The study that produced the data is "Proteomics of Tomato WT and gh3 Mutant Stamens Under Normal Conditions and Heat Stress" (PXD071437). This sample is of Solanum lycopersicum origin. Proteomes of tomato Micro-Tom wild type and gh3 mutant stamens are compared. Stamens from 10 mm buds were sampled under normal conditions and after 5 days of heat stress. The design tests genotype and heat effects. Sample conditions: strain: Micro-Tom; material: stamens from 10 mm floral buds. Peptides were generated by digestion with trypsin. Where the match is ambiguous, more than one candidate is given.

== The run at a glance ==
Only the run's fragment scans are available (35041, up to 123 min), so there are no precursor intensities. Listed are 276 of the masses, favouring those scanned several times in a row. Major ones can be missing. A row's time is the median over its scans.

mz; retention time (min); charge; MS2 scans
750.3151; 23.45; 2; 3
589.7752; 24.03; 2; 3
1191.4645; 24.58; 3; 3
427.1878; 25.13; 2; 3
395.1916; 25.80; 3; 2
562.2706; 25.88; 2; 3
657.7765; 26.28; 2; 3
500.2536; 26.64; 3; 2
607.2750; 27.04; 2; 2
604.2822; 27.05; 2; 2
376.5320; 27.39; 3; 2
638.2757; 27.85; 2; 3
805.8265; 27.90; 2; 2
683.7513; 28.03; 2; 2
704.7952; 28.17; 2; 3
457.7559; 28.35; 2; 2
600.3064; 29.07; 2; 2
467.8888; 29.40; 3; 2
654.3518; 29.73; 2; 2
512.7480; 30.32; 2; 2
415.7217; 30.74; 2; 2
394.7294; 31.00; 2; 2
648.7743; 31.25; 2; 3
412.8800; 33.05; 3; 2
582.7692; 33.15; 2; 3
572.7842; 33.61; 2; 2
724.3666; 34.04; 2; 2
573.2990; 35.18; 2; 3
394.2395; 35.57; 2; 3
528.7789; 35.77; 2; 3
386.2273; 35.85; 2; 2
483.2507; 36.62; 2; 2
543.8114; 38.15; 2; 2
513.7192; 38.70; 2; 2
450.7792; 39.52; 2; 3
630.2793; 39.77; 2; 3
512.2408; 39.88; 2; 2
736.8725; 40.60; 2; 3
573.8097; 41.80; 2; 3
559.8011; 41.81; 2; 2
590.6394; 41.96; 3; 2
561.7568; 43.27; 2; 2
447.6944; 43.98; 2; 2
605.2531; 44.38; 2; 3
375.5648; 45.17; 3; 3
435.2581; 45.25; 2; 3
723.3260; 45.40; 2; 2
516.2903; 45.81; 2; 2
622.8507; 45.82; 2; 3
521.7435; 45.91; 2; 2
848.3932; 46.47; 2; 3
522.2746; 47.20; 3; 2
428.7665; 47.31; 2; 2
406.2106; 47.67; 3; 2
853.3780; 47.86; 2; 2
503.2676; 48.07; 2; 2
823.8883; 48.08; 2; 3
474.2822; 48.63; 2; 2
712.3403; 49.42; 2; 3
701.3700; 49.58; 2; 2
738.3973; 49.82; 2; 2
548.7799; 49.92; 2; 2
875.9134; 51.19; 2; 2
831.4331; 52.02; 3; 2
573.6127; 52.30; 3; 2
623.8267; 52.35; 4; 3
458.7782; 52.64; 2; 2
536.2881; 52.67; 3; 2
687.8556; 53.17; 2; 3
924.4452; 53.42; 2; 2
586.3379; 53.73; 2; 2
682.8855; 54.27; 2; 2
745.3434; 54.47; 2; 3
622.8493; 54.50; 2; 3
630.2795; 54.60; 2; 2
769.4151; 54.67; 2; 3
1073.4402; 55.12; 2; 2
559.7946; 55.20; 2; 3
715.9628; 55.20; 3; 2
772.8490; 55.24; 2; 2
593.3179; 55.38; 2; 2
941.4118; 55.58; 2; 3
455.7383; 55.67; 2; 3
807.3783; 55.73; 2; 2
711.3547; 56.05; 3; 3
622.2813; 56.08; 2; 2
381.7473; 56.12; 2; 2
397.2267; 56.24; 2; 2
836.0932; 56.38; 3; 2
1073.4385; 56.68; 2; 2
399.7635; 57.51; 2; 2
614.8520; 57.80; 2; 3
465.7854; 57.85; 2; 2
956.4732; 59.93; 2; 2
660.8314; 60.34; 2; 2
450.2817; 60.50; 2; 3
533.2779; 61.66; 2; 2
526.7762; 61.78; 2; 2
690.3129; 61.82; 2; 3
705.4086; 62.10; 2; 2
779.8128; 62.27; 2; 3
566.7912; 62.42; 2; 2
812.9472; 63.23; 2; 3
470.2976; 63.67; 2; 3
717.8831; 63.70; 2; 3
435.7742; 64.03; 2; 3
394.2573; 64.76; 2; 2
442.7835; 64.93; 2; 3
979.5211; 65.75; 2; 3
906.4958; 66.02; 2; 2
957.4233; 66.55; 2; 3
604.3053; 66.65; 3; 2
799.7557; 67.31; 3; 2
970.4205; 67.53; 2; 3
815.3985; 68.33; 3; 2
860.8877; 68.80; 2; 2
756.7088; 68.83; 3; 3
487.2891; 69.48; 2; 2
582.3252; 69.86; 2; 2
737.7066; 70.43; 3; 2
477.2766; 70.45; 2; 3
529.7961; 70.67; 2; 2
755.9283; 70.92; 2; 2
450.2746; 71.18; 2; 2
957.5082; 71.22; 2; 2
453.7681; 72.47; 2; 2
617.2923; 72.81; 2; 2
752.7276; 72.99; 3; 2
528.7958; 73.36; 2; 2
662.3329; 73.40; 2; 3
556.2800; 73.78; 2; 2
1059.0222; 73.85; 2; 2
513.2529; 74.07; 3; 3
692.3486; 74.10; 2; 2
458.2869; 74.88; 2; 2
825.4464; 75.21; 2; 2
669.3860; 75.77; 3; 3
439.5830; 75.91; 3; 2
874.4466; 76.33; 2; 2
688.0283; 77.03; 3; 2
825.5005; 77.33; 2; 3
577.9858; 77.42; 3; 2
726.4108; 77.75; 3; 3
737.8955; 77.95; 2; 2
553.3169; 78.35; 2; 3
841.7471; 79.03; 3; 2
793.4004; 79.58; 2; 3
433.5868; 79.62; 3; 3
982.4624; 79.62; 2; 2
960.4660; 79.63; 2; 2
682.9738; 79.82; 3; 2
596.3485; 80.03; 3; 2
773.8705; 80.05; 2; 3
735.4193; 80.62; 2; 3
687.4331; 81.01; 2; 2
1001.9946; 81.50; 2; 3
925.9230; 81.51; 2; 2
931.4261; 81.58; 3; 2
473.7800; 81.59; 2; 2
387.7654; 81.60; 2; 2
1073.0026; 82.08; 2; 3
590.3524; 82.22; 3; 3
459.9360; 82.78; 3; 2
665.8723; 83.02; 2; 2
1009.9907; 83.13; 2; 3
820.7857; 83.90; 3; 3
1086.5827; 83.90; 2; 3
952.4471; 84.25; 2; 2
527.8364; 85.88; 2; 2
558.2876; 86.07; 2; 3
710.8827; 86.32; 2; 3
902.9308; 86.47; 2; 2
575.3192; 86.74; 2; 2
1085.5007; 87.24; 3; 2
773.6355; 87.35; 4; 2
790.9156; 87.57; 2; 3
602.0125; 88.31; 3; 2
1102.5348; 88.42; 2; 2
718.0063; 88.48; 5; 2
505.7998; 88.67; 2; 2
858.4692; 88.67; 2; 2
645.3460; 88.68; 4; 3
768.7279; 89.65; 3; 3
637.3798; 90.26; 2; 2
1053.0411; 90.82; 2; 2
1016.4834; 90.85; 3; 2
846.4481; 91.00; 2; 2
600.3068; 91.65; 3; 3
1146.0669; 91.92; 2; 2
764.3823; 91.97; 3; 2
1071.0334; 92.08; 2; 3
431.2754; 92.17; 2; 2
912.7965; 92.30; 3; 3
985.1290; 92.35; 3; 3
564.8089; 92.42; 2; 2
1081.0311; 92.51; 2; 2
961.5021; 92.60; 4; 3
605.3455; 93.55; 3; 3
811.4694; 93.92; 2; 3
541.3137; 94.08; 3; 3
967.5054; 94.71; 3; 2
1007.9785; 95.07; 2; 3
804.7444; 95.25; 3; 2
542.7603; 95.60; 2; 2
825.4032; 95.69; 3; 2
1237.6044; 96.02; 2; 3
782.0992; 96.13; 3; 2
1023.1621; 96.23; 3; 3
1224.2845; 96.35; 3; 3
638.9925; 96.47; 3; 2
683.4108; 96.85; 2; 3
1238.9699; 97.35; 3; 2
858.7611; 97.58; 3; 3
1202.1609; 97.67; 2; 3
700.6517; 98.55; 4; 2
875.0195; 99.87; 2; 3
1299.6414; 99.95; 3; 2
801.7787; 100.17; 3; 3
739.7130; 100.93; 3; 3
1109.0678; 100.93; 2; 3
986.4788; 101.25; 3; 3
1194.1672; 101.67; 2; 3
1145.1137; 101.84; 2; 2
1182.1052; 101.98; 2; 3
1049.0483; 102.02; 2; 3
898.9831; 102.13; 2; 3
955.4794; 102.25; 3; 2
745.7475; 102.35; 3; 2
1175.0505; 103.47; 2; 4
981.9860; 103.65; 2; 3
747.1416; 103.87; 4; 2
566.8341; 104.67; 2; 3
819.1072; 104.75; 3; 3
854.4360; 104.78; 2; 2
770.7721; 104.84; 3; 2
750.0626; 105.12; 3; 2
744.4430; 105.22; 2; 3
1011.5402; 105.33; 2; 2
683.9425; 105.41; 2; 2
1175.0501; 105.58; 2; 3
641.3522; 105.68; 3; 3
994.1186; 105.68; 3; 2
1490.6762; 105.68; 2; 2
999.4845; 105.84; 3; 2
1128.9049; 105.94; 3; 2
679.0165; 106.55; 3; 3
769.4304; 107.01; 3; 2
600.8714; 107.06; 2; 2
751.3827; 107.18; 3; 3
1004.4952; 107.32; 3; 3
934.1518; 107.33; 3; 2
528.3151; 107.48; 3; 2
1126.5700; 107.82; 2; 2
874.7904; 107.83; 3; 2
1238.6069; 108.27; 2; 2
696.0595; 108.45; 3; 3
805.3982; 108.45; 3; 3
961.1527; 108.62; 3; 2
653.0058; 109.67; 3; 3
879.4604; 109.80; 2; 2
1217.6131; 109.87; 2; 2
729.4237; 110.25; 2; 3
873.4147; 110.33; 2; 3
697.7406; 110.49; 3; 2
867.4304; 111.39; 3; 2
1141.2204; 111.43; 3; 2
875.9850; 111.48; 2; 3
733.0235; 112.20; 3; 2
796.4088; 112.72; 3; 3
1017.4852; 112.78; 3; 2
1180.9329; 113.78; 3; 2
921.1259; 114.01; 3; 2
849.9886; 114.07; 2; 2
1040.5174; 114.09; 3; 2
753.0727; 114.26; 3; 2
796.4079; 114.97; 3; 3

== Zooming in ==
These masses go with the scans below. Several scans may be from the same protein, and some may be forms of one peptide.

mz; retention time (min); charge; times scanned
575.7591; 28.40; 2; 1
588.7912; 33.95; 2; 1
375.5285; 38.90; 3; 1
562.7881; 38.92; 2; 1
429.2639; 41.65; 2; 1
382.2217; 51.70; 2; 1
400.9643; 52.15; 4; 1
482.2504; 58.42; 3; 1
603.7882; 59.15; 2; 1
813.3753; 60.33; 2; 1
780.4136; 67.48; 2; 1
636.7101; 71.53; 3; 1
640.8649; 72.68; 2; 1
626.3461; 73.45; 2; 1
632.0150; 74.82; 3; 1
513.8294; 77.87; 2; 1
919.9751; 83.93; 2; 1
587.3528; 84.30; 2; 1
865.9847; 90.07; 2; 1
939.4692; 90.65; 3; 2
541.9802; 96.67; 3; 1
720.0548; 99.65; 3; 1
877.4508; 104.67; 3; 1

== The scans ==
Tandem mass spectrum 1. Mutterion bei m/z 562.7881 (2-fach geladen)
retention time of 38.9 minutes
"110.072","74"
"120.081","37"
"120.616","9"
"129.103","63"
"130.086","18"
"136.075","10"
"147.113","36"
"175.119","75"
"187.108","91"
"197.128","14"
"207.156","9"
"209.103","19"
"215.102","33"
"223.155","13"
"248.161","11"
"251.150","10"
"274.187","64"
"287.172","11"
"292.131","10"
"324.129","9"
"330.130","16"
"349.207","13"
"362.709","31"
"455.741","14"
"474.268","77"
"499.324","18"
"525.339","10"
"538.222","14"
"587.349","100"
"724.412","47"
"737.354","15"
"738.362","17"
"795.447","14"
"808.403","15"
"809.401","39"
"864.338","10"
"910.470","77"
What it could be:
1. DVDAHIAEVR [firm]
Marked peaks:
"110.072","74" <Imm-H>
"120.081","37" <?>
"120.616","9" <?>
"129.103","63" <?>
"130.086","18" <?>
"136.075","10" <?>
"147.113","36" <?>
"175.119","75" <y1>
"187.108","91" <a2>
"197.128","14" <?>
"207.156","9" <?>
"209.103","19" <internal AH>
"215.102","33" <b2>
"223.155","13" <internal HI-CO>
"248.161","11" <?>
"251.150","10" <internal HI>
"274.187","64" <y2>
"287.172","11" <?>
"292.131","10" <?>
"324.129","9" <internal DAH>
"330.130","16" <b3>
"349.207","13" <?>
"362.709","31" <y6(2+)>
"455.741","14" <y8(2+)>
"474.268","77" <y4>
"499.324","18" <?>
"525.339","10" <?>
"538.222","14" <b5>
"587.349","100" <y5>
"724.412","47" <y6>
"737.354","15" <?>
"738.362","17" <?>
"795.447","14" <y7>
"808.403","15" <?>
"809.401","39" <?>
"864.338","10" <?>
"910.470","77" <y8>

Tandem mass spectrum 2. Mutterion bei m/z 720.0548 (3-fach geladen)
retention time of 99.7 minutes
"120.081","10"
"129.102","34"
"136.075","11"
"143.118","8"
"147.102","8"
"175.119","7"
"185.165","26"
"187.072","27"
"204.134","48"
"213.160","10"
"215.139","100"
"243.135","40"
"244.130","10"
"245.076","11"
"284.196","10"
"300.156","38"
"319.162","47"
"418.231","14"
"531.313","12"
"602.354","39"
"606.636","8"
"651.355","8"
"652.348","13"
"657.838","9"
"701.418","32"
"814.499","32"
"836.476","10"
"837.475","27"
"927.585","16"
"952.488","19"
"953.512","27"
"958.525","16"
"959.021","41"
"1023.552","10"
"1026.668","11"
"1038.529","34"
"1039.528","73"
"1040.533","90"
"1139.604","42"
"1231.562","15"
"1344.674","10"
What it could be:
1. LEDESDSIDKVLIVALVDGK [firm]
Marked peaks:
"120.081","10" <?>
"129.102","34" <y1-H2O>
"136.075","11" <?>
"143.118","8" <?>
"147.102","8" <?>
"175.119","7" <?>
"185.165","26" <internal VL-CO>
"187.072","27" <?>
"204.134","48" <y2>
"213.160","10" <internal VL>
"215.139","100" <a2>
"243.135","40" <b2>
"244.130","10" <internal DK>
"245.076","11" <internal ED>
"284.196","10" <internal IVA>
"300.156","38" <?>
"319.162","47" <y3>
"418.231","14" <y4>
"531.313","12" <y5>
"602.354","39" <y6>
"606.636","8" <?>
"651.355","8" <?>
"652.348","13" <?>
"657.838","9" <?>
"701.418","32" <y7>
"814.499","32" <y8>
"836.476","10" <y16(2+)>
"837.475","27" <?>
"927.585","16" <y9>
"952.488","19" <?>
"953.512","27" <?>
"958.525","16" <y18(2+)>
"959.021","41" <?>
"1023.552","10" <?>
"1026.668","11" <y10>
"1038.529","34" <?>
"1039.528","73" <?>
"1040.533","90" <?>
"1139.604","42" <?>
"1231.562","15" <b11>
"1344.674","10" <b12>

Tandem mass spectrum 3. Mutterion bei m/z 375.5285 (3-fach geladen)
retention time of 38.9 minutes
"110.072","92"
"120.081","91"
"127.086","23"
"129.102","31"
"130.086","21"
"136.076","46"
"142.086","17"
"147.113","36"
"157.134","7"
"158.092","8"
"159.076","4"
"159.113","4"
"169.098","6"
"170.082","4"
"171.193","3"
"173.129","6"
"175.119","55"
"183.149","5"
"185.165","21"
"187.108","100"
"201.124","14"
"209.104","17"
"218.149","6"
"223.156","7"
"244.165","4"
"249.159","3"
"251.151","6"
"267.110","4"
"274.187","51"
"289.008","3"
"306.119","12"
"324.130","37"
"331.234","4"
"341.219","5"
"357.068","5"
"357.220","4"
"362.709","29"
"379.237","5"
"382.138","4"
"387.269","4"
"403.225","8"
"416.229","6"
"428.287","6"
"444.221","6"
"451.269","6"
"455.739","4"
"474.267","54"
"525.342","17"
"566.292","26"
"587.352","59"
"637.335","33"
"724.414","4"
Same neutral mass as scan 1, at another charge and at about the same time. Shared peaks include scan 1's y1, y2, y4, y5, y6, y6(2+) and y8(2+).
What it could be:
1. DVDAHIAEVR [firm]
Marked peaks:
"110.072","92" <Imm-H>
"120.081","91" <?>
"127.086","23" <?>
"129.102","31" <?>
"130.086","21" <?>
"136.076","46" <?>
"142.086","17" <?>
"147.113","36" <?>
"157.134","7" <?>
"158.092","8" <y1-NH3>
"159.076","4" <?>
"159.113","4" <?>
"169.098","6" <?>
"170.082","4" <?>
"171.193","3" <?>
"173.129","6" <?>
"175.119","55" <y1>
"183.149","5" <?>
"185.165","21" <?>
"187.108","100" <a2>
"201.124","14" <?>
"209.104","17" <internal AH>
"218.149","6" <?>
"223.156","7" <internal HI-CO>
"244.165","4" <?>
"249.159","3" <?>
"251.151","6" <internal HI>
"267.110","4" <?>
"274.187","51" <y2>
"289.008","3" <?>
"306.119","12" <?>
"324.130","37" <internal DAH>
"331.234","4" <?>
"341.219","5" <?>
"357.068","5" <?>
"357.220","4" <?>
"362.709","29" <y6(2+)>
"379.237","5" <?>
"382.138","4" <?>
"387.269","4" <?>
"403.225","8" <?>
"416.229","6" <?>
"428.287","6" <?>
"444.221","6" <?>
"451.269","6" <?>
"455.739","4" <y8(2+)>
"474.267","54" <y4>
"525.342","17" <?>
"566.292","26" <?>
"587.352","59" <y5>
"637.335","33" <?>
"724.414","4" <y6>

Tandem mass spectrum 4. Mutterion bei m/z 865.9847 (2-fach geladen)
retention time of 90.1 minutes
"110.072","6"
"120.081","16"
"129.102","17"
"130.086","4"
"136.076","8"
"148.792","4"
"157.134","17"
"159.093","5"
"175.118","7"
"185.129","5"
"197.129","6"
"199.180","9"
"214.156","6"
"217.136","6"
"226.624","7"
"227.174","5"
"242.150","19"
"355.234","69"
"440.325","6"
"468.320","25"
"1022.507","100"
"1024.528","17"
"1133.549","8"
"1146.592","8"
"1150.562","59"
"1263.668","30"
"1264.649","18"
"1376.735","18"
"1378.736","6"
What it could be:
1. LLQLIQPAYQSMLGR [good]
Marked peaks:
"110.072","6" <?>
"120.081","16" <?>
"129.102","17" <?>
"130.086","4" <?>
"136.076","8" <Imm-Y>
"148.792","4" <?>
"157.134","17" <?>
"159.093","5" <?>
"175.118","7" <y1>
"185.129","5" <?>
"197.129","6" <?>
"199.180","9" <a2>
"214.156","6" <internal LQ-CO>
"217.136","6" <?>
"226.624","7" <?>
"227.174","5" <b2>
"242.150","19" <internal LQ>
"355.234","69" <b3>
"440.325","6" <a4>
"468.320","25" <b4>
"1022.507","100" <y9>
"1024.528","17" <?>
"1133.549","8" <y10-NH3>
"1146.592","8" <?>
"1150.562","59" <y10>
"1263.668","30" <y11>
"1264.649","18" <?>
"1376.735","18" <y12>
"1378.736","6" <?>

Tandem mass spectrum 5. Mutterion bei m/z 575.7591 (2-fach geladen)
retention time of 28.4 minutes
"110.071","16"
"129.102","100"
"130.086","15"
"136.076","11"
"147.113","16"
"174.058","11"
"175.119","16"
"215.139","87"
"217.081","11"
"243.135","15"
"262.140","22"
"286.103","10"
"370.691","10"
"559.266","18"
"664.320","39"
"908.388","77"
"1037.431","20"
What it could be:
1. LEDESDSIDK [firm]
Marked peaks:
"110.071","16" <?>
"129.102","100" <y1-H2O>
"130.086","15" <y1-NH3>
"136.076","11" <?>
"147.113","16" <y1>
"174.058","11" <?>
"175.119","16" <?>
"215.139","87" <a2>
"217.081","11" <internal ES>
"243.135","15" <b2>
"262.140","22" <y2>
"286.103","10" <?>
"370.691","10" <?>
"559.266","18" <?>
"664.320","39" <y6>
"908.388","77" <y8>
"1037.431","20" <y9>

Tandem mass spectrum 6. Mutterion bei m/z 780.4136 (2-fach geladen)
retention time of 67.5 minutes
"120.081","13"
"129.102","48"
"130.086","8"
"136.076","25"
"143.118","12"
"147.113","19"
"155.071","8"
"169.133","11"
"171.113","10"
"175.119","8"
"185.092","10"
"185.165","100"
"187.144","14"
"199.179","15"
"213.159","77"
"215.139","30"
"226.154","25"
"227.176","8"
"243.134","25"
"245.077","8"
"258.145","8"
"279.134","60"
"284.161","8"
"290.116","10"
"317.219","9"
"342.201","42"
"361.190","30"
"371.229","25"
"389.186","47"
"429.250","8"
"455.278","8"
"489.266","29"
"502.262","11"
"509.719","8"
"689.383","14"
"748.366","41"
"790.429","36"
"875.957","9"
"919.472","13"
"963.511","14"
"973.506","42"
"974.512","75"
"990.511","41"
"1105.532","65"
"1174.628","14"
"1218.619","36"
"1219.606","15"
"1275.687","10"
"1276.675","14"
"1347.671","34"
What it could be:
1. VIEIDAETSIGDAVK [firm]
Marked peaks:
"120.081","13" <?>
"129.102","48" <y1-H2O>
"130.086","8" <y1-NH3>
"136.076","25" <?>
"143.118","12" <internal IG-CO>
"147.113","19" <y1>
"155.071","8" <?>
"169.133","11" <?>
"171.113","10" <internal IG>
"175.119","8" <?>
"185.092","10" <?>
"185.165","100" <a2>
"187.144","14" <?>
"199.179","15" <?>
"213.159","77" <b2>
"215.139","30" <internal IE-CO>
"226.154","25" <?>
"227.176","8" <?>
"243.134","25" <internal IE>
"245.077","8" <?>
"258.145","8" <internal SIG>
"279.134","60" <?>
"284.161","8" <?>
"290.116","10" <?>
"317.219","9" <y3>
"342.201","42" <b3>
"361.190","30" <?>
"371.229","25" <?>
"389.186","47" <?>
"429.250","8" <?>
"455.278","8" <?>
"489.266","29" <y5>
"502.262","11" <?>
"509.719","8" <?>
"689.383","14" <y7>
"748.366","41" <?>
"790.429","36" <y8>
"875.957","9" <?>
"919.472","13" <y9>
"963.511","14" <?>
"973.506","42" <?>
"974.512","75" <?>
"990.511","41" <y10>
"1105.532","65" <y11>
"1174.628","14" <?>
"1218.619","36" <y12>
"1219.606","15" <?>
"1275.687","10" <?>
"1276.675","14" <?>
"1347.671","34" <y13>

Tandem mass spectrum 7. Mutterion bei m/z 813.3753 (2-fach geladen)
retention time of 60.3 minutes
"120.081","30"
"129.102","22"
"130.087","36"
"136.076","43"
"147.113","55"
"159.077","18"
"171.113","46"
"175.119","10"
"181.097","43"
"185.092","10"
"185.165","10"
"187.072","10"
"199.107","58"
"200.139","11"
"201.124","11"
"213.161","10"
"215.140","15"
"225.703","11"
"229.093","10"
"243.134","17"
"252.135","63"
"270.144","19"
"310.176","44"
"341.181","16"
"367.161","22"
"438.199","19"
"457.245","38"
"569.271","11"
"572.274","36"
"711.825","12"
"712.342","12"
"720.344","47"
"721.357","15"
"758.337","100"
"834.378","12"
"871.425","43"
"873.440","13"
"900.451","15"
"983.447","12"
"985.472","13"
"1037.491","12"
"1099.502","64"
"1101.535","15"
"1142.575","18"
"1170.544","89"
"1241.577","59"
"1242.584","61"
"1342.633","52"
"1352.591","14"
What it could be:
1. DAPTAANNLGEDFYK [firm]
Marked peaks:
"120.081","30" <Imm-F>
"129.102","22" <y1-H2O>
"130.087","36" <y1-NH3>
"136.076","43" <Imm-Y>
"147.113","55" <y1>
"159.077","18" <a2>
"171.113","46" <internal LG>
"175.119","10" <?>
"181.097","43" <internal PT-H2O>
"185.092","10" <?>
"185.165","10" <?>
"187.072","10" <b2>
"199.107","58" <internal PT>
"200.139","11" <?>
"201.124","11" <?>
"213.161","10" <?>
"215.140","15" <?>
"225.703","11" <?>
"229.093","10" <internal NN>
"243.134","17" <?>
"252.135","63" <internal APT-H2O>
"270.144","19" <internal APT>
"310.176","44" <y2>
"341.181","16" <internal APTA>
"367.161","22" <b4-H2O>
"438.199","19" <b5-H2O>
"457.245","38" <y3>
"569.271","11" <internal PTAANN>
"572.274","36" <y4>
"711.825","12" <y13-NH3(2+)>
"712.342","12" <?>
"720.344","47" <y13(2+)>
"721.357","15" <?>
"758.337","100" <y6>
"834.378","12" <?>
"871.425","43" <y7>
"873.440","13" <?>
"900.451","15" <?>
"983.447","12" <?>
"985.472","13" <y8>
"1037.491","12" <?>
"1099.502","64" <y9>
"1101.535","15" <?>
"1142.575","18" <?>
"1170.544","89" <y10>
"1241.577","59" <y11>
"1242.584","61" <y11 iso1>
"1342.633","52" <y12>
"1352.591","14" <?>

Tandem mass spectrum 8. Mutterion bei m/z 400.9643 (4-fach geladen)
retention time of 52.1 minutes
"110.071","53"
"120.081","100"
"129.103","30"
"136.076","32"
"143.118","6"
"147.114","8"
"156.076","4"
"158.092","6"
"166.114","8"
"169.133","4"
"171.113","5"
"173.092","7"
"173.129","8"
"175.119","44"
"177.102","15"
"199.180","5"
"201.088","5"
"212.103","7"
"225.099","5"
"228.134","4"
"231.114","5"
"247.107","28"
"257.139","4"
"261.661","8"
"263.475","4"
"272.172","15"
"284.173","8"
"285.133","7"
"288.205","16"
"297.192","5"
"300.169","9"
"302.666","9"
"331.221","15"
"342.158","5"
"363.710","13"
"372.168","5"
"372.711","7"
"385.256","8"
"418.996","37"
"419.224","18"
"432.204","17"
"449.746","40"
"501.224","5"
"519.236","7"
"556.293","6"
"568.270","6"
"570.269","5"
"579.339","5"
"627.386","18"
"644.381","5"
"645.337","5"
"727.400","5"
What it could be:
1. FFHSIAPGGLAGDRR [firm]
Marked peaks:
"110.071","53" <Imm-H>
"120.081","100" <Imm-F>
"129.103","30" <?>
"136.076","32" <?>
"143.118","6" <internal GL-CO>
"147.114","8" <?>
"156.076","4" <?>
"158.092","6" <y1-NH3>
"166.114","8" <y2(2+)>
"169.133","4" <?>
"171.113","5" <internal GL>
"173.092","7" <?>
"173.129","8" <?>
"175.119","44" <y1>
"177.102","15" <?>
"199.180","5" <?>
"201.088","5" <?>
"212.103","7" <internal PGG>
"225.099","5" <internal HS>
"228.134","4" <internal GGL>
"231.114","5" <?>
"247.107","28" <?>
"257.139","4" <internal FH-CO>
"261.661","8" <?>
"263.475","4" <?>
"272.172","15" <?>
"284.173","8" <?>
"285.133","7" <internal FH>
"288.205","16" <?>
"297.192","5" <?>
"300.169","9" <y9(3+)>
"302.666","9" <?>
"331.221","15" <y2>
"342.158","5" <?>
"363.710","13" <y7-H2O(2+)>
"372.168","5" <internal FHS>
"372.711","7" <y7(2+)>
"385.256","8" <?>
"418.996","37" <?>
"419.224","18" <?>
"432.204","17" <b3>
"449.746","40" <y9(2+)>
"501.224","5" <b4-H2O>
"519.236","7" <b4>
"556.293","6" <y5-H2O>
"568.270","6" <?>
"570.269","5" <?>
"579.339","5" <?>
"627.386","18" <?>
"644.381","5" <?>
"645.337","5" <y13-NH3(2+)>
"727.400","5" <y14(2+)>

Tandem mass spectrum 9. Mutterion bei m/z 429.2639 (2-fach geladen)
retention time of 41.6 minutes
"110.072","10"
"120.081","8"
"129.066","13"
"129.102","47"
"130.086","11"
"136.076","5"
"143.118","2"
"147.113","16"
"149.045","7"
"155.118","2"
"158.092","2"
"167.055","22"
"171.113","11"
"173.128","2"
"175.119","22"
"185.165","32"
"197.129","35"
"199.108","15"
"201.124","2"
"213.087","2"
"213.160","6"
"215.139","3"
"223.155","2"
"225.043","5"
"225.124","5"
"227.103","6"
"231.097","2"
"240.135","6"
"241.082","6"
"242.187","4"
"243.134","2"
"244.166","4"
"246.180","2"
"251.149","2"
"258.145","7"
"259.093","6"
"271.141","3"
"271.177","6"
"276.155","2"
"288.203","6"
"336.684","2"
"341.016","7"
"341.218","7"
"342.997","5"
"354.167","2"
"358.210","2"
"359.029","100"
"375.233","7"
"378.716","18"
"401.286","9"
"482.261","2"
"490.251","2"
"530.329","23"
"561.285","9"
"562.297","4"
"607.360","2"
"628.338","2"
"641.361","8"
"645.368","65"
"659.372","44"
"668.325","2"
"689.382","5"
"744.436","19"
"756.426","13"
What it could be:
1. IVGNVSIR [firm]
Marked peaks:
"110.072","10" <?>
"120.081","8" <?>
"129.066","13" <?>
"129.102","47" <?>
"130.086","11" <?>
"136.076","5" <?>
"143.118","2" <?>
"147.113","16" <?>
"149.045","7" <?>
"155.118","2" <?>
"158.092","2" <y1-NH3>
"167.055","22" <?>
"171.113","11" <?>
"173.128","2" <?>
"175.119","22" <y1>
"185.165","32" <a2>
"197.129","35" <?>
"199.108","15" <?>
"201.124","2" <?>
"213.087","2" <?>
"213.160","6" <b2>
"215.139","3" <?>
"223.155","2" <?>
"225.043","5" <?>
"225.124","5" <?>
"227.103","6" <?>
"231.097","2" <?>
"240.135","6" <?>
"241.082","6" <?>
"242.187","4" <a3>
"243.134","2" <?>
"244.166","4" <?>
"246.180","2" <?>
"251.149","2" <?>
"258.145","7" <?>
"259.093","6" <?>
"271.141","3" <internal VGN>
"271.177","6" <y2-NH3>
"276.155","2" <?>
"288.203","6" <y2>
"336.684","2" <?>
"341.016","7" <?>
"341.218","7" <?>
"342.997","5" <?>
"354.167","2" <?>
"358.210","2" <y3-NH3>
"359.029","100" <?>
"375.233","7" <y3>
"378.716","18" <?>
"401.286","9" <?>
"482.261","2" <?>
"490.251","2" <?>
"530.329","23" <?>
"561.285","9" <?>
"562.297","4" <?>
"607.360","2" <?>
"628.338","2" <y6-NH3>
"641.361","8" <?>
"645.368","65" <y6>
"659.372","44" <?>
"668.325","2" <?>
"689.382","5" <?>
"744.436","19" <y7>
"756.426","13" <?>
Likely interfering peptide: TPEEILR [z=2] - 199.108 [b2]; 401.286 [y3]; 530.329 [y4]; 659.372 [y5]; 756.426 [y6]

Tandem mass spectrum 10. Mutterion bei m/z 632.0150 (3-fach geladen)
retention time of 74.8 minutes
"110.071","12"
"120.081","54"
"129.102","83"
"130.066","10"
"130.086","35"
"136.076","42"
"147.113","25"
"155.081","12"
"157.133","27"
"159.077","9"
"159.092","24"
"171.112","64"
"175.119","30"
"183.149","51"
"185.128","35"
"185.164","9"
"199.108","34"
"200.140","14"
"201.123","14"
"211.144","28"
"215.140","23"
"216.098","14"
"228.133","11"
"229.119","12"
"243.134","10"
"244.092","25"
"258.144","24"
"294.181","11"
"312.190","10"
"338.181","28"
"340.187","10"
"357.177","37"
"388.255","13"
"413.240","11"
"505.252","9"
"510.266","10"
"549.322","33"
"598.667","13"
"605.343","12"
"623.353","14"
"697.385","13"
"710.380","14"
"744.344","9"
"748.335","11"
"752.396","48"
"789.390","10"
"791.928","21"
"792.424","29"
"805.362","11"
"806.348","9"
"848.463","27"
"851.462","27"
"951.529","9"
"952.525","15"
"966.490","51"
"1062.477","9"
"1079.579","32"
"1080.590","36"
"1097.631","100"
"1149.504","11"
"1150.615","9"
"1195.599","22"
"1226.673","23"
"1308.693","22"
What it could be:
1. TPLENLEPVLREDIQK [good]
Marked peaks:
"110.071","12" <?>
"120.081","54" <?>
"129.102","83" <y1-H2O>
"130.066","10" <?>
"130.086","35" <y1-NH3>
"136.076","42" <?>
"147.113","25" <y1>
"155.081","12" <?>
"157.133","27" <?>
"159.077","9" <?>
"159.092","24" <?>
"171.112","64" <a2>
"175.119","30" <?>
"183.149","51" <?>
"185.128","35" <?>
"185.164","9" <?>
"199.108","34" <b2>
"200.140","14" <?>
"201.123","14" <?>
"211.144","28" <?>
"215.140","23" <?>
"216.098","14" <?>
"228.133","11" <?>
"229.119","12" <?>
"243.134","10" <?>
"244.092","25" <?>
"258.144","24" <y2-NH3>
"294.181","11" <b3-H2O>
"312.190","10" <b3>
"338.181","28" <?>
"340.187","10" <internal PLE>
"357.177","37" <internal LEN>
"388.255","13" <y3>
"413.240","11" <?>
"505.252","9" <?>
"510.266","10" <?>
"549.322","33" <y9(2+)>
"598.667","13" <?>
"605.343","12" <?>
"623.353","14" <?>
"697.385","13" <?>
"710.380","14" <internal PVLRED>
"744.344","9" <?>
"748.335","11" <?>
"752.396","48" <?>
"789.390","10" <?>
"791.928","21" <y13(2+)>
"792.424","29" <y13(2+) iso1>
"805.362","11" <?>
"806.348","9" <?>
"848.463","27" <y14(2+)>
"851.462","27" <?>
"951.529","9" <?>
"952.525","15" <?>
"966.490","51" <?>
"1062.477","9" <?>
"1079.579","32" <?>
"1080.590","36" <?>
"1097.631","100" <y9>
"1149.504","11" <?>
"1150.615","9" <?>
"1195.599","22" <?>
"1226.673","23" <y10>
"1308.693","22" <?>

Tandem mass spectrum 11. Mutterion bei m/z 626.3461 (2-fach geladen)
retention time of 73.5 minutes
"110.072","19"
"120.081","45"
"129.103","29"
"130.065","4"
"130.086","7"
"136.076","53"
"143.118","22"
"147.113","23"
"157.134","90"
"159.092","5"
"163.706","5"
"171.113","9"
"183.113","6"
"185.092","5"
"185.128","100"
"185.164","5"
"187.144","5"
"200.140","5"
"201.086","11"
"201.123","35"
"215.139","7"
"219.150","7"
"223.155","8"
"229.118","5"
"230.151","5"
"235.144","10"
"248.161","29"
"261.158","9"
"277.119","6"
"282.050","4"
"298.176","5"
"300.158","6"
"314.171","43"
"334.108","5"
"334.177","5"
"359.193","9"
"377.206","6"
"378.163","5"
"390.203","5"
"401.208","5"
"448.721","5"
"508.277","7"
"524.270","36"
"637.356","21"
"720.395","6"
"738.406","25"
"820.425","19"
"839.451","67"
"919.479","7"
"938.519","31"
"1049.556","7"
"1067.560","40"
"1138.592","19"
What it could be:
1. LAEVTTLFETK [firm]
Marked peaks:
"110.072","19" <?>
"120.081","45" <Imm-F>
"129.103","29" <y1-H2O>
"130.065","4" <?>
"130.086","7" <y1-NH3>
"136.076","53" <?>
"143.118","22" <?>
"147.113","23" <y1>
"157.134","90" <a2>
"159.092","5" <?>
"163.706","5" <?>
"171.113","9" <?>
"183.113","6" <internal VT-H2O>
"185.092","5" <?>
"185.128","100" <b2>
"185.164","5" <?>
"187.144","5" <internal TL-CO>
"200.140","5" <?>
"201.086","11" <internal AE>
"201.123","35" <internal VT>
"215.139","7" <internal TL>
"219.150","7" <?>
"223.155","8" <?>
"229.118","5" <internal EV>
"230.151","5" <y2-H2O>
"235.144","10" <?>
"248.161","29" <y2>
"261.158","9" <internal LF>
"277.119","6" <internal FE>
"282.050","4" <?>
"298.176","5" <?>
"300.158","6" <internal AEV>
"314.171","43" <b3>
"334.108","5" <?>
"334.177","5" <?>
"359.193","9" <y3-H2O>
"377.206","6" <y3>
"378.163","5" <internal FET>
"390.203","5" <internal LFE>
"401.208","5" <?>
"448.721","5" <?>
"508.277","7" <?>
"524.270","36" <y4>
"637.356","21" <y5>
"720.395","6" <y6-H2O>
"738.406","25" <y6>
"820.425","19" <?>
"839.451","67" <y7>
"919.479","7" <?>
"938.519","31" <y8>
"1049.556","7" <y9-H2O>
"1067.560","40" <y9>
"1138.592","19" <y10>

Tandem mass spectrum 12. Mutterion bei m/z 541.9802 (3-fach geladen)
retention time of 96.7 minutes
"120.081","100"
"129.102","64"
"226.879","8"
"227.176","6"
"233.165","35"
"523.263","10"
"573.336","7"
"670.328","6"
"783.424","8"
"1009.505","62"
What it could be:
1. FLLLKPELFSNFR [good]
Marked peaks:
"120.081","100" <Imm-F>
"129.102","64" <?>
"226.879","8" <?>
"227.176","6" <internal LL>
"233.165","35" <a2>
"523.263","10" <y4>
"573.336","7" <?>
"670.328","6" <y5>
"783.424","8" <y6>
"1009.505","62" <y8>

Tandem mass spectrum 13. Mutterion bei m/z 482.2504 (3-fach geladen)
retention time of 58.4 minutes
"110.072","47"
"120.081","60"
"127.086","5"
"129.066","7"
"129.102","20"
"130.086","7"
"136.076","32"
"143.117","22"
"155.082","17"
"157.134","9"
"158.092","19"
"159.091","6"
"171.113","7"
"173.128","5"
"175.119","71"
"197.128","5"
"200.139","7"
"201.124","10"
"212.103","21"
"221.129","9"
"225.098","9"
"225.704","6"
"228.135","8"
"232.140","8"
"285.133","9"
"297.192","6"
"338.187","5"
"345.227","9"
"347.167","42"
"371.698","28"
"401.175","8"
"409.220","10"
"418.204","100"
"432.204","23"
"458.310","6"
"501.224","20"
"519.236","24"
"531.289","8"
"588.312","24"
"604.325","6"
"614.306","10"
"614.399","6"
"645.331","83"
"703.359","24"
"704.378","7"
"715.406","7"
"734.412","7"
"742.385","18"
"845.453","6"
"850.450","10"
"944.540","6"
Compared with scan 8, this peptide measures about 156.10 Da lighter. The peaks in common include that scan's b3, b4 and y1. Moved by the same mass, divided by the ion's charge: scan 8's y9(2+) to 371.698 (y8(2+) here).
What it could be:
1. FFHSIAPGGLAGDR [firm]
Marked peaks:
"110.072","47" <Imm-H>
"120.081","60" <Imm-F>
"127.086","5" <internal PG-CO>
"129.066","7" <internal AG>
"129.102","20" <?>
"130.086","7" <?>
"136.076","32" <?>
"143.117","22" <internal GL-CO>
"155.082","17" <internal PG>
"157.134","9" <?>
"158.092","19" <y1-NH3>
"159.091","6" <?>
"171.113","7" <internal GL>
"173.128","5" <internal SI-CO>
"175.119","71" <y1>
"197.128","5" <?>
"200.139","7" <?>
"201.124","10" <internal SI>
"212.103","21" <internal PGG>
"221.129","9" <?>
"225.098","9" <internal HS>
"225.704","6" <?>
"228.135","8" <internal GGL>
"232.140","8" <?>
"285.133","9" <internal FH>
"297.192","6" <?>
"338.187","5" <?>
"345.227","9" <?>
"347.167","42" <y3>
"371.698","28" <y8(2+)>
"401.175","8" <y4-NH3>
"409.220","10" <internal HSIA>
"418.204","100" <y4>
"432.204","23" <b3>
"458.310","6" <?>
"501.224","20" <b4-H2O>
"519.236","24" <b4>
"531.289","8" <y5>
"588.312","24" <y6>
"604.325","6" <?>
"614.306","10" <b5-H2O>
"614.399","6" <?>
"645.331","83" <y7>
"703.359","24" <b6>
"704.378","7" <?>
"715.406","7" <?>
"734.412","7" <?>
"742.385","18" <y8>
"845.453","6" <?>
"850.450","10" <?>
"944.540","6" <?>

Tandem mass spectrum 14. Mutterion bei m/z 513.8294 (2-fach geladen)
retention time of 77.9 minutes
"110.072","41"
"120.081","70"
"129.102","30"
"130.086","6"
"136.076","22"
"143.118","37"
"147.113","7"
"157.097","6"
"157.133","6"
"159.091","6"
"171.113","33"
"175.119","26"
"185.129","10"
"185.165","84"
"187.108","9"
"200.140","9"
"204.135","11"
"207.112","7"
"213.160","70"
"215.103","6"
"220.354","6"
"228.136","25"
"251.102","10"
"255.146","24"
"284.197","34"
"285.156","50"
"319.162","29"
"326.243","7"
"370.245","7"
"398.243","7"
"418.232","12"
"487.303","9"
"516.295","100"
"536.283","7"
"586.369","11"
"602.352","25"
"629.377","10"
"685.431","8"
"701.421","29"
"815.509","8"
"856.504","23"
Compared with scan 2, this peptide measures about 1131.50 Da lighter. Shared peaks include scan 2's y2, y3, y4, y6 and y7.
What it could be:
1. VLIVALVDGK [firm]
Marked peaks:
"110.072","41" <?>
"120.081","70" <?>
"129.102","30" <y1-H2O>
"130.086","6" <y1-NH3>
"136.076","22" <?>
"143.118","37" <?>
"147.113","7" <y1>
"157.097","6" <?>
"157.133","6" <?>
"159.091","6" <?>
"171.113","33" <?>
"175.119","26" <?>
"185.129","10" <?>
"185.165","84" <a2>
"187.108","9" <y2-NH3>
"200.140","9" <?>
"204.135","11" <y2>
"207.112","7" <?>
"213.160","70" <b2>
"215.103","6" <?>
"220.354","6" <?>
"228.136","25" <?>
"251.102","10" <?>
"255.146","24" <?>
"284.197","34" <internal IVA>
"285.156","50" <?>
"319.162","29" <y3>
"326.243","7" <b3>
"370.245","7" <?>
"398.243","7" <?>
"418.232","12" <y4>
"487.303","9" <?>
"516.295","100" <?>
"536.283","7" <?>
"586.369","11" <?>
"602.352","25" <y6>
"629.377","10" <?>
"685.431","8" <?>
"701.421","29" <y7>
"815.509","8" <?>
"856.504","23" <?>

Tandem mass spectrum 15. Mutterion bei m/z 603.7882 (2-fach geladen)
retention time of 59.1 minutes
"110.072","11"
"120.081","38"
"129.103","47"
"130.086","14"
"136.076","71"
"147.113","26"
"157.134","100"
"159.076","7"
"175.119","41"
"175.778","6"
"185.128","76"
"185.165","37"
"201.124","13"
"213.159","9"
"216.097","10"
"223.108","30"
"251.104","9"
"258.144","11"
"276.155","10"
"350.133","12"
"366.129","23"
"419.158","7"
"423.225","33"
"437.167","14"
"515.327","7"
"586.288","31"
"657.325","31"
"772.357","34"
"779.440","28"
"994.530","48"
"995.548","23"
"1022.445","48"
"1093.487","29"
What it could be:
1. LASYDAYFEK [firm]
Marked peaks:
"110.072","11" <?>
"120.081","38" <Imm-F>
"129.103","47" <y1-H2O>
"130.086","14" <y1-NH3>
"136.076","71" <Imm-Y>
"147.113","26" <y1>
"157.134","100" <a2>
"159.076","7" <internal AS>
"175.119","41" <?>
"175.778","6" <?>
"185.128","76" <b2>
"185.165","37" <?>
"201.124","13" <?>
"213.159","9" <?>
"216.097","10" <?>
"223.108","30" <internal SY-CO>
"251.104","9" <internal SY>
"258.144","11" <y2-H2O>
"276.155","10" <y2>
"350.133","12" <internal YDA>
"366.129","23" <internal SYD>
"419.158","7" <?>
"423.225","33" <y3>
"437.167","14" <internal ASYD>
"515.327","7" <?>
"586.288","31" <y4>
"657.325","31" <y5>
"772.357","34" <y6>
"779.440","28" <?>
"994.530","48" <?>
"995.548","23" <?>
"1022.445","48" <y8>
"1093.487","29" <y9>

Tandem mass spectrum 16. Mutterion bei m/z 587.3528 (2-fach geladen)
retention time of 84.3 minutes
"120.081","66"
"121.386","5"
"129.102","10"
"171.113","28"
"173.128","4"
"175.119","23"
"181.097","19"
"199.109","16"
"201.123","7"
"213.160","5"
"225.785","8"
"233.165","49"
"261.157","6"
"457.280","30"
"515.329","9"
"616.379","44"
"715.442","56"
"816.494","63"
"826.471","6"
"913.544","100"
What it could be:
1. FIPTVTNLLR [firm]
Marked peaks:
"120.081","66" <Imm-F>
"121.386","5" <?>
"129.102","10" <?>
"171.113","28" <internal PT-CO>
"173.128","4" <internal TV-CO>
"175.119","23" <y1>
"181.097","19" <internal PT-H2O>
"199.109","16" <internal PT>
"201.123","7" <internal TV>
"213.160","5" <?>
"225.785","8" <?>
"233.165","49" <a2>
"261.157","6" <b2>
"457.280","30" <y8(2+)>
"515.329","9" <y4>
"616.379","44" <y5>
"715.442","56" <y6>
"816.494","63" <y7>
"826.471","6" <?>
"913.544","100" <y8>

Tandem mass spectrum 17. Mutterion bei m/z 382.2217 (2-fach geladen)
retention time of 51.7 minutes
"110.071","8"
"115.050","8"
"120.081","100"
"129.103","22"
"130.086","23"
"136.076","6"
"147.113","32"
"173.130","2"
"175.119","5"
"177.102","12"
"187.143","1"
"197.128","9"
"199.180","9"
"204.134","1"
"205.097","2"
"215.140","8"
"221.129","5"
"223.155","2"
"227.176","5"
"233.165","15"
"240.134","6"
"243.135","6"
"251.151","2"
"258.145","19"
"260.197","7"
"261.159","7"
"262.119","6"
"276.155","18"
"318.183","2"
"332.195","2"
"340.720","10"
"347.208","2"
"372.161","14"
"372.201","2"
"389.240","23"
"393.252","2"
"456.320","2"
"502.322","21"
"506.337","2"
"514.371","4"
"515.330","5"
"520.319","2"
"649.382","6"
What it could be:
1. GGFILEK [firm]
Marked peaks:
"110.071","8" <?>
"115.050","8" <b2>
"120.081","100" <Imm-F>
"129.103","22" <y1-H2O>
"130.086","23" <y1-NH3>
"136.076","6" <?>
"147.113","32" <y1>
"173.130","2" <?>
"175.119","5" <?>
"177.102","12" <internal GF-CO>
"187.143","1" <?>
"197.128","9" <?>
"199.180","9" <internal IL-CO>
"204.134","1" <?>
"205.097","2" <internal GF>
"215.140","8" <internal LE-CO>
"221.129","5" <?>
"223.155","2" <?>
"227.176","5" <internal IL>
"233.165","15" <internal FI-CO>
"240.134","6" <?>
"243.135","6" <internal LE>
"251.151","2" <?>
"258.145","19" <y2-H2O>
"260.197","7" <?>
"261.159","7" <internal FI>
"262.119","6" <b3>
"276.155","18" <y2>
"318.183","2" <internal GFI>
"332.195","2" <?>
"340.720","10" <?>
"347.208","2" <?>
"372.161","14" <?>
"372.201","2" <?>
"389.240","23" <y3>
"393.252","2" <?>
"456.320","2" <?>
"502.322","21" <y4>
"506.337","2" <?>
"514.371","4" <?>
"515.330","5" <?>
"520.319","2" <?>
"649.382","6" <?>

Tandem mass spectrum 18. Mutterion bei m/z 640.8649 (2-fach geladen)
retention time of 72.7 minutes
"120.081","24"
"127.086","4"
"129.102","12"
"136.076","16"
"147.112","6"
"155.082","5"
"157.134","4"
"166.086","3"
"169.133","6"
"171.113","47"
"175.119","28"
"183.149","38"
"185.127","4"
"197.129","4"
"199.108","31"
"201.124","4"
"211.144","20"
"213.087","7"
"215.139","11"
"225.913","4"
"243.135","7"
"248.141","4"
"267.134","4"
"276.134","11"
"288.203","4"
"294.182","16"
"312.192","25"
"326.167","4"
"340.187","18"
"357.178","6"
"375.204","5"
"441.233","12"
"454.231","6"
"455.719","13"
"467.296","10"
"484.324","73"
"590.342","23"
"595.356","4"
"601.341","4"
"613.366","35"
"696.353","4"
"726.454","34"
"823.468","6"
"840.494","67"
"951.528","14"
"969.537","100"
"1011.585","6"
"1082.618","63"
Relative to scan 10, this peptide measures about 613.31 Da lighter. Shared peaks include scan 10's b2 and b3. Moved by the same mass: scan 10's y9 to 484.324 (y4 here), y10 to 613.366 (y5 here).
What it could be:
1. TPLENLEPVLR [firm]
Marked peaks:
"120.081","24" <?>
"127.086","4" <?>
"129.102","12" <?>
"136.076","16" <?>
"147.112","6" <?>
"155.082","5" <?>
"157.134","4" <?>
"166.086","3" <?>
"169.133","6" <internal PV-CO>
"171.113","47" <a2>
"175.119","28" <y1>
"183.149","38" <internal PL-CO>
"185.127","4" <?>
"197.129","4" <internal PV>
"199.108","31" <b2>
"201.124","4" <?>
"211.144","20" <internal PL>
"213.087","7" <?>
"215.139","11" <internal LE-CO>
"225.913","4" <?>
"243.135","7" <internal LE>
"248.141","4" <?>
"267.134","4" <?>
"276.134","11" <?>
"288.203","4" <y2>
"294.182","16" <b3-H2O>
"312.192","25" <b3>
"326.167","4" <?>
"340.187","18" <internal PLE>
"357.178","6" <internal LEN>
"375.204","5" <?>
"441.233","12" <b4>
"454.231","6" <internal PLEN>
"455.719","13" <?>
"467.296","10" <y4-NH3>
"484.324","73" <y4>
"590.342","23" <y10(2+)>
"595.356","4" <y5-H2O>
"601.341","4" <?>
"613.366","35" <y5>
"696.353","4" <internal PLENLE>
"726.454","34" <y6>
"823.468","6" <y7-NH3>
"840.494","67" <y7>
"951.528","14" <y8-H2O>
"969.537","100" <y8>
"1011.585","6" <?>
"1082.618","63" <y9>

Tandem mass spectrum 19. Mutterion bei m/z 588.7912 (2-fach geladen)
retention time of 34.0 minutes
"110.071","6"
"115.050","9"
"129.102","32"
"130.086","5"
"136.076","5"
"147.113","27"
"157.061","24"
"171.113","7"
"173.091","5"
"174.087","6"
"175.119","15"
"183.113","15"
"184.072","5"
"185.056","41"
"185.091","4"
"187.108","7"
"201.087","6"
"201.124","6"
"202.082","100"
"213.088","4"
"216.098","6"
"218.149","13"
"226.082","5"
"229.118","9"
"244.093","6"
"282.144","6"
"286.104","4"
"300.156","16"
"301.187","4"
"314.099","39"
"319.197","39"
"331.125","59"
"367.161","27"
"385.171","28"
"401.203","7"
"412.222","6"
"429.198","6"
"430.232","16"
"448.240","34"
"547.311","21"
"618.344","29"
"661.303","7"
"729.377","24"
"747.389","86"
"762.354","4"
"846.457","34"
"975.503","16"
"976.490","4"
What it could be:
1. SNEVEAVETAK [firm]
Marked peaks:
"110.071","6" <?>
"115.050","9" <?>
"129.102","32" <y1-H2O>
"130.086","5" <y1-NH3>
"136.076","5" <?>
"147.113","27" <y1>
"157.061","24" <?>
"171.113","7" <internal AV>
"173.091","5" <internal TA>
"174.087","6" <a2>
"175.119","15" <?>
"183.113","15" <?>
"184.072","5" <b2-H2O>
"185.056","41" <b2-NH3>
"185.091","4" <?>
"187.108","7" <?>
"201.087","6" <internal EA>
"201.124","6" <y2-NH3>
"202.082","100" <b2>
"213.088","4" <?>
"216.098","6" <internal NE-CO>
"218.149","13" <y2>
"226.082","5" <internal NE-H2O>
"229.118","9" <internal EV>
"244.093","6" <internal NE>
"282.144","6" <internal VEA-H2O>
"286.104","4" <?>
"300.156","16" <internal VEA>
"301.187","4" <y3-H2O>
"314.099","39" <b3-NH3>
"319.197","39" <y3>
"331.125","59" <b3>
"367.161","27" <?>
"385.171","28" <?>
"401.203","7" <internal AVET>
"412.222","6" <?>
"429.198","6" <internal EVEA>
"430.232","16" <y4-H2O>
"448.240","34" <y4>
"547.311","21" <y5>
"618.344","29" <y6>
"661.303","7" <?>
"729.377","24" <y7-H2O>
"747.389","86" <y7>
"762.354","4" <?>
"846.457","34" <y8>
"975.503","16" <y9>
"976.490","4" <?>

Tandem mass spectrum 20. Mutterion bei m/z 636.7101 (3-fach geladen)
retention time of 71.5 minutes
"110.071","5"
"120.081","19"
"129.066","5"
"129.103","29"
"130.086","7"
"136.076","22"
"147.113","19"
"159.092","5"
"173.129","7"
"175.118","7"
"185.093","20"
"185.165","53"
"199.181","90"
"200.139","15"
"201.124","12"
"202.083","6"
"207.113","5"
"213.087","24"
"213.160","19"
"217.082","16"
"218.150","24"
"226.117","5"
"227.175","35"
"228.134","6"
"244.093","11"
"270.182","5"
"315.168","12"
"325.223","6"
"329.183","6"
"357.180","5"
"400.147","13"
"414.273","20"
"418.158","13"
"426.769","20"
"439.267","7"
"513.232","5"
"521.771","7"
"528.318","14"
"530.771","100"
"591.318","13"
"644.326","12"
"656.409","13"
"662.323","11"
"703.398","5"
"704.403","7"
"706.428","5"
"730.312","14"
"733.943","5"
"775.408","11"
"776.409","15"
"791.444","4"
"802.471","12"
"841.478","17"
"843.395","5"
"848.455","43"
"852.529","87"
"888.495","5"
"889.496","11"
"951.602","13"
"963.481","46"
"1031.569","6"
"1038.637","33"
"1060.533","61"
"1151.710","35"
What it could be:
1. ILSESNILSVPVKNPVAK [firm]
Marked peaks:
"110.071","5" <?>
"120.081","19" <?>
"129.066","5" <?>
"129.103","29" <y1-H2O>
"130.086","7" <y1-NH3>
"136.076","22" <?>
"147.113","19" <y1>
"159.092","5" <?>
"173.129","7" <?>
"175.118","7" <?>
"185.093","20" <?>
"185.165","53" <?>
"199.181","90" <a2>
"200.139","15" <y2-H2O>
"201.124","12" <y2-NH3>
"202.083","6" <?>
"207.113","5" <?>
"213.087","24" <?>
"213.160","19" <?>
"217.082","16" <?>
"218.150","24" <y2>
"226.117","5" <?>
"227.175","35" <b2>
"228.134","6" <?>
"244.093","11" <?>
"270.182","5" <?>
"315.168","12" <internal SNI>
"325.223","6" <internal PVK>
"329.183","6" <?>
"357.180","5" <?>
"400.147","13" <?>
"414.273","20" <y4>
"418.158","13" <internal SESN>
"426.769","20" <y8(2+)>
"439.267","7" <internal PVKN>
"513.232","5" <?>
"521.771","7" <?>
"528.318","14" <y5>
"530.771","100" <?>
"591.318","13" <?>
"644.326","12" <b6>
"656.409","13" <y6>
"662.323","11" <?>
"703.398","5" <?>
"704.403","7" <?>
"706.428","5" <?>
"730.312","14" <?>
"733.943","5" <?>
"775.408","11" <?>
"776.409","15" <?>
"791.444","4" <?>
"802.471","12" <?>
"841.478","17" <y16(2+)>
"843.395","5" <?>
"848.455","43" <?>
"852.529","87" <y8>
"888.495","5" <?>
"889.496","11" <?>
"951.602","13" <y9>
"963.481","46" <?>
"1031.569","6" <?>
"1038.637","33" <y10>
"1060.533","61" <?>
"1151.710","35" <y11>
Likely interfering peptide: VLPDGSLMEIAK [z=2] - 213.160 [b2]; 591.318 [y5]; 704.403 [y6]; 848.455 [y8]; 963.481 [y9]; 1060.533 [y10]

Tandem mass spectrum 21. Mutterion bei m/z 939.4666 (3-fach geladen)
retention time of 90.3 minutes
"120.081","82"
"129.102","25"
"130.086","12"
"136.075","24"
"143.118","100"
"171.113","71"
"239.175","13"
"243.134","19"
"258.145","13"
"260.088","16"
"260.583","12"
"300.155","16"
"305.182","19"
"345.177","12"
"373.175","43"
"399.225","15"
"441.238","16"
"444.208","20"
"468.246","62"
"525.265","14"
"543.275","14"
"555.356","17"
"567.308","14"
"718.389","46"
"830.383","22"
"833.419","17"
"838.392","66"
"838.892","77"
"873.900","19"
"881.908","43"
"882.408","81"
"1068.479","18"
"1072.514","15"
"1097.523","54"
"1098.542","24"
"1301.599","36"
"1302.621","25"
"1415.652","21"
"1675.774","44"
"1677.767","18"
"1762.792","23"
What it could be:
1. AVSDGLLEVGISPYNGFTYDHIYGTK [firm]
Marked peaks:
"120.081","82" <Imm-F>
"129.102","25" <y1-H2O>
"130.086","12" <y1-NH3>
"136.075","24" <Imm-Y>
"143.118","100" <a2>
"171.113","71" <b2>
"239.175","13" <?>
"243.134","19" <internal LE>
"258.145","13" <b3>
"260.088","16" <internal SDG>
"260.583","12" <?>
"300.155","16" <?>
"305.182","19" <y3>
"345.177","12" <a4>
"373.175","43" <b4>
"399.225","15" <internal DGLL>
"441.238","16" <?>
"444.208","20" <?>
"468.246","62" <y4>
"525.265","14" <b6-H2O>
"543.275","14" <b6>
"555.356","17" <?>
"567.308","14" <?>
"718.389","46" <y6>
"830.383","22" <?>
"833.419","17" <y7>
"838.392","66" <y14(2+)>
"838.892","77" <y14(2+) iso1>
"873.900","19" <?>
"881.908","43" <y15(2+)>
"882.408","81" <y15(2+) iso1>
"1068.479","18" <?>
"1072.514","15" <y19-NH3(2+)>
"1097.523","54" <y9>
"1098.542","24" <?>
"1301.599","36" <?>
"1302.621","25" <?>
"1415.652","21" <y12>
"1675.774","44" <y14>
"1677.767","18" <?>
"1762.792","23" <y15>

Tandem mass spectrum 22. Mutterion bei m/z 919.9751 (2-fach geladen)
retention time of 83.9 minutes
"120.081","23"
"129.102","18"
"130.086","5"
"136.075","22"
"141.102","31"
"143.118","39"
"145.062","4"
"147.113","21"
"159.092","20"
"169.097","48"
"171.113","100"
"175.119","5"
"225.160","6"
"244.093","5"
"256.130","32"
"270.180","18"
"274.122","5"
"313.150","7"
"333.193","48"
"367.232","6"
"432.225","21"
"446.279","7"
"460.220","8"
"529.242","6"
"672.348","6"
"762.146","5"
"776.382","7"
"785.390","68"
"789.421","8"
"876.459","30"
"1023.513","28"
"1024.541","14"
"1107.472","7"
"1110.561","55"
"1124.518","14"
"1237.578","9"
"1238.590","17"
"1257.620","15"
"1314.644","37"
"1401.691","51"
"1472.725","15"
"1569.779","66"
What it could be:
1. AVVPASGFSFSSQQIWK [firm]
Marked peaks:
"120.081","23" <Imm-F>
"129.102","18" <y1-H2O>
"130.086","5" <y1-NH3>
"136.075","22" <?>
"141.102","31" <internal PA-CO>
"143.118","39" <a2>
"145.062","4" <internal SG>
"147.113","21" <y1>
"159.092","20" <Imm-W>
"169.097","48" <internal PA>
"171.113","100" <b2>
"175.119","5" <?>
"225.160","6" <?>
"244.093","5" <?>
"256.130","32" <internal PAS>
"270.180","18" <b3>
"274.122","5" <?>
"313.150","7" <internal PASG>
"333.193","48" <y2>
"367.232","6" <b4>
"432.225","21" <?>
"446.279","7" <y3>
"460.220","8" <internal PASGF>
"529.242","6" <?>
"672.348","6" <?>
"762.146","5" <?>
"776.382","7" <y14-H2O(2+)>
"785.390","68" <y14(2+)>
"789.421","8" <y6>
"876.459","30" <y7>
"1023.513","28" <y8>
"1024.541","14" <?>
"1107.472","7" <?>
"1110.561","55" <y9>
"1124.518","14" <?>
"1237.578","9" <?>
"1238.590","17" <?>
"1257.620","15" <y10>
"1314.644","37" <y11>
"1401.691","51" <y12>
"1472.725","15" <y13>
"1569.779","66" <y14>

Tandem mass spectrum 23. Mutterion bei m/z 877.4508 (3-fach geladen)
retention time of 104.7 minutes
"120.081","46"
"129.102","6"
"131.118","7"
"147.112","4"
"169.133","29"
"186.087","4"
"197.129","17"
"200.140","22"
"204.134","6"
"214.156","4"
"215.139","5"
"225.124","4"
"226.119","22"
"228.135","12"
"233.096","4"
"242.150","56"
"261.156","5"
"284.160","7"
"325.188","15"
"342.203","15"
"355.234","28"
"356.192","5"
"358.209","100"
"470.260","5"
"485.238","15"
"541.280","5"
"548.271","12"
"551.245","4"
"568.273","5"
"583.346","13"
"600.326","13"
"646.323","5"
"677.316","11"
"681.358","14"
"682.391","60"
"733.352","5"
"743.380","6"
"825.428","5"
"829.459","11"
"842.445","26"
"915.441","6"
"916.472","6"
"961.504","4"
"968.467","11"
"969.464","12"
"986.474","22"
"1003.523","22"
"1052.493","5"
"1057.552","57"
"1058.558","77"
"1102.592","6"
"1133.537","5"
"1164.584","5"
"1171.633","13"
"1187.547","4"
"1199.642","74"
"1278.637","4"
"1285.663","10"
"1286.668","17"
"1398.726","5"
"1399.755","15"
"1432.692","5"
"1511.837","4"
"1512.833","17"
What it could be:
1. NLQETLTDAFANIPVSSFPQVPGGK [firm]
Marked peaks:
"120.081","46" <Imm-F>
"129.102","6" <y1-H2O>
"131.118","7" <?>
"147.112","4" <y1>
"169.133","29" <internal PV-CO>
"186.087","4" <internal AN>
"197.129","17" <internal PV>
"200.140","22" <a2>
"204.134","6" <y2>
"214.156","4" <internal LQ-CO>
"215.139","5" <internal TL>
"225.124","4" <?>
"226.119","22" <internal PQ>
"228.135","12" <b2>
"233.096","4" <?>
"242.150","56" <internal LQ>
"261.156","5" <y3>
"284.160","7" <internal PVS>
"325.188","15" <internal NIP>
"342.203","15" <?>
"355.234","28" <?>
"356.192","5" <b3>
"358.209","100" <y4>
"470.260","5" <?>
"485.238","15" <b4>
"541.280","5" <?>
"548.271","12" <?>
"551.245","4" <?>
"568.273","5" <b5-H2O>
"583.346","13" <?>
"600.326","13" <y12(2+)>
"646.323","5" <?>
"677.316","11" <?>
"681.358","14" <b6-H2O>
"682.391","60" <y7>
"733.352","5" <?>
"743.380","6" <?>
"825.428","5" <?>
"829.459","11" <y8>
"842.445","26" <?>
"915.441","6" <b8>
"916.472","6" <?>
"961.504","4" <?>
"968.467","11" <b9-H2O>
"969.464","12" <b9-NH3>
"986.474","22" <b9>
"1003.523","22" <y10>
"1052.493","5" <?>
"1057.552","57" <?>
"1058.558","77" <?>
"1102.592","6" <y11>
"1133.537","5" <b10>
"1164.584","5" <?>
"1171.633","13" <?>
"1187.547","4" <b11-NH3>
"1199.642","74" <y12>
"1278.637","4" <?>
"1285.663","10" <?>
"1286.668","17" <?>
"1398.726","5" <?>
"1399.755","15" <?>
"1432.692","5" <?>
"1511.837","4" <?>
"1512.833","17" <?>

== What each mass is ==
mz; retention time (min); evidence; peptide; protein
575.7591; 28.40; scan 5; LEDESDSIDK; GB1/RHD3-type G domain-containing protein (A0A3Q7FU49)
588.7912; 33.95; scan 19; SNEVEAVETAK; a variant or close relative of Ubc13-2
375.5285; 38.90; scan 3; DVDAHIAEVR; GB1/RHD3-type G domain-containing protein (A0A3Q7FU49)
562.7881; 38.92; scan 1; DVDAHIAEVR; GB1/RHD3-type G domain-containing protein (A0A3Q7FU49)
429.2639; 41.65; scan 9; IVGNVSIR; CBS domain-containing protein (A0A3Q7ETL5)
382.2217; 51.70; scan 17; GGFILEK; GB1/RHD3-type G domain-containing protein (A0A3Q7FU49)
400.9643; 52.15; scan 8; FFHSIAPGGLAGDRR; GB1/RHD3-type G domain-containing protein (A0A3Q7FU49)
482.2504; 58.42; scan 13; FFHSIAPGGLAGDR; GB1/RHD3-type G domain-containing protein (A0A3Q7FU49)
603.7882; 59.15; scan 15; LASYDAYFEK; CBS domain-containing protein (A0A3Q7ETL5)
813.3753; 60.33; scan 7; DAPTAANNLGEDFYK; CBS domain-containing protein (A0A3Q7ETL5)
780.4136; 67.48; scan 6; VIEIDAETSIGDAVK; CBS domain-containing protein (A0A3Q7ETL5)
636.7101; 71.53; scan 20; ILSESNILSVPVKNPVAK; CBS domain-containing protein (A0A3Q7ETL5)
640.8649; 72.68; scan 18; TPLENLEPVLR; GB1/RHD3-type G domain-containing protein (A0A3Q7FU49)
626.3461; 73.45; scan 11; LAEVTTLFETK; a variant or close relative of GB1/RHD3-type G domain-containing protein (A0A3Q7FU49)
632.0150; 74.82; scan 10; TPLENLEPVLREDIQK; GB1/RHD3-type G domain-containing protein (A0A3Q7FU49)
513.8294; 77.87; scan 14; VLIVALVDGK; GB1/RHD3-type G domain-containing protein (A0A3Q7FU49)
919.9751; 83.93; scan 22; AVVPASGFSFSSQQIWK; GB1/RHD3-type G domain-containing protein (A0A3Q7FU49)
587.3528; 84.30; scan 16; FIPTVTNLLR; a variant or close relative of GB1/RHD3-type G domain-containing protein (A0A3Q7FU49)
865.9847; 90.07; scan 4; LLQLIQPAYQSMLGR; a variant or close relative of GB1/RHD3-type G domain-containing protein (A0A3Q7FU49)
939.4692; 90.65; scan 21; AVSDGLLEVGISPYNGFTYDHIYGTK; a variant or close relative of GB1/RHD3-type G domain-containing protein (A0A3Q7FU49)
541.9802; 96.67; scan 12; FLLLKPELFSNFR; CBS domain-containing protein (A0A3Q7ETL5)
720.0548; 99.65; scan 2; LEDESDSIDKVLIVALVDGK; GB1/RHD3-type G domain-containing protein (A0A3Q7FU49)
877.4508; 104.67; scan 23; NLQETLTDAFANIPVSSFPQVPGGK; CBS domain-containing protein (A0A3Q7ETL5)

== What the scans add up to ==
- Scans 1, 2, 3, 4, 5, 8, 10, 11, 13, 14, 16, 17, 18, 21 and 22: 14 peptides of GB1/RHD3-type G domain-containing protein (A0A3Q7FU49) or of its close relatives.
- Scans 6, 7, 9, 12, 15, 20 and 23: 7 peptides of CBS domain-containing protein (LOC101251498, A0A3Q7ETL5). These scans cover residues 13-22, 32-89, 178-192, 328-335 and 339-351 of its 444 residues.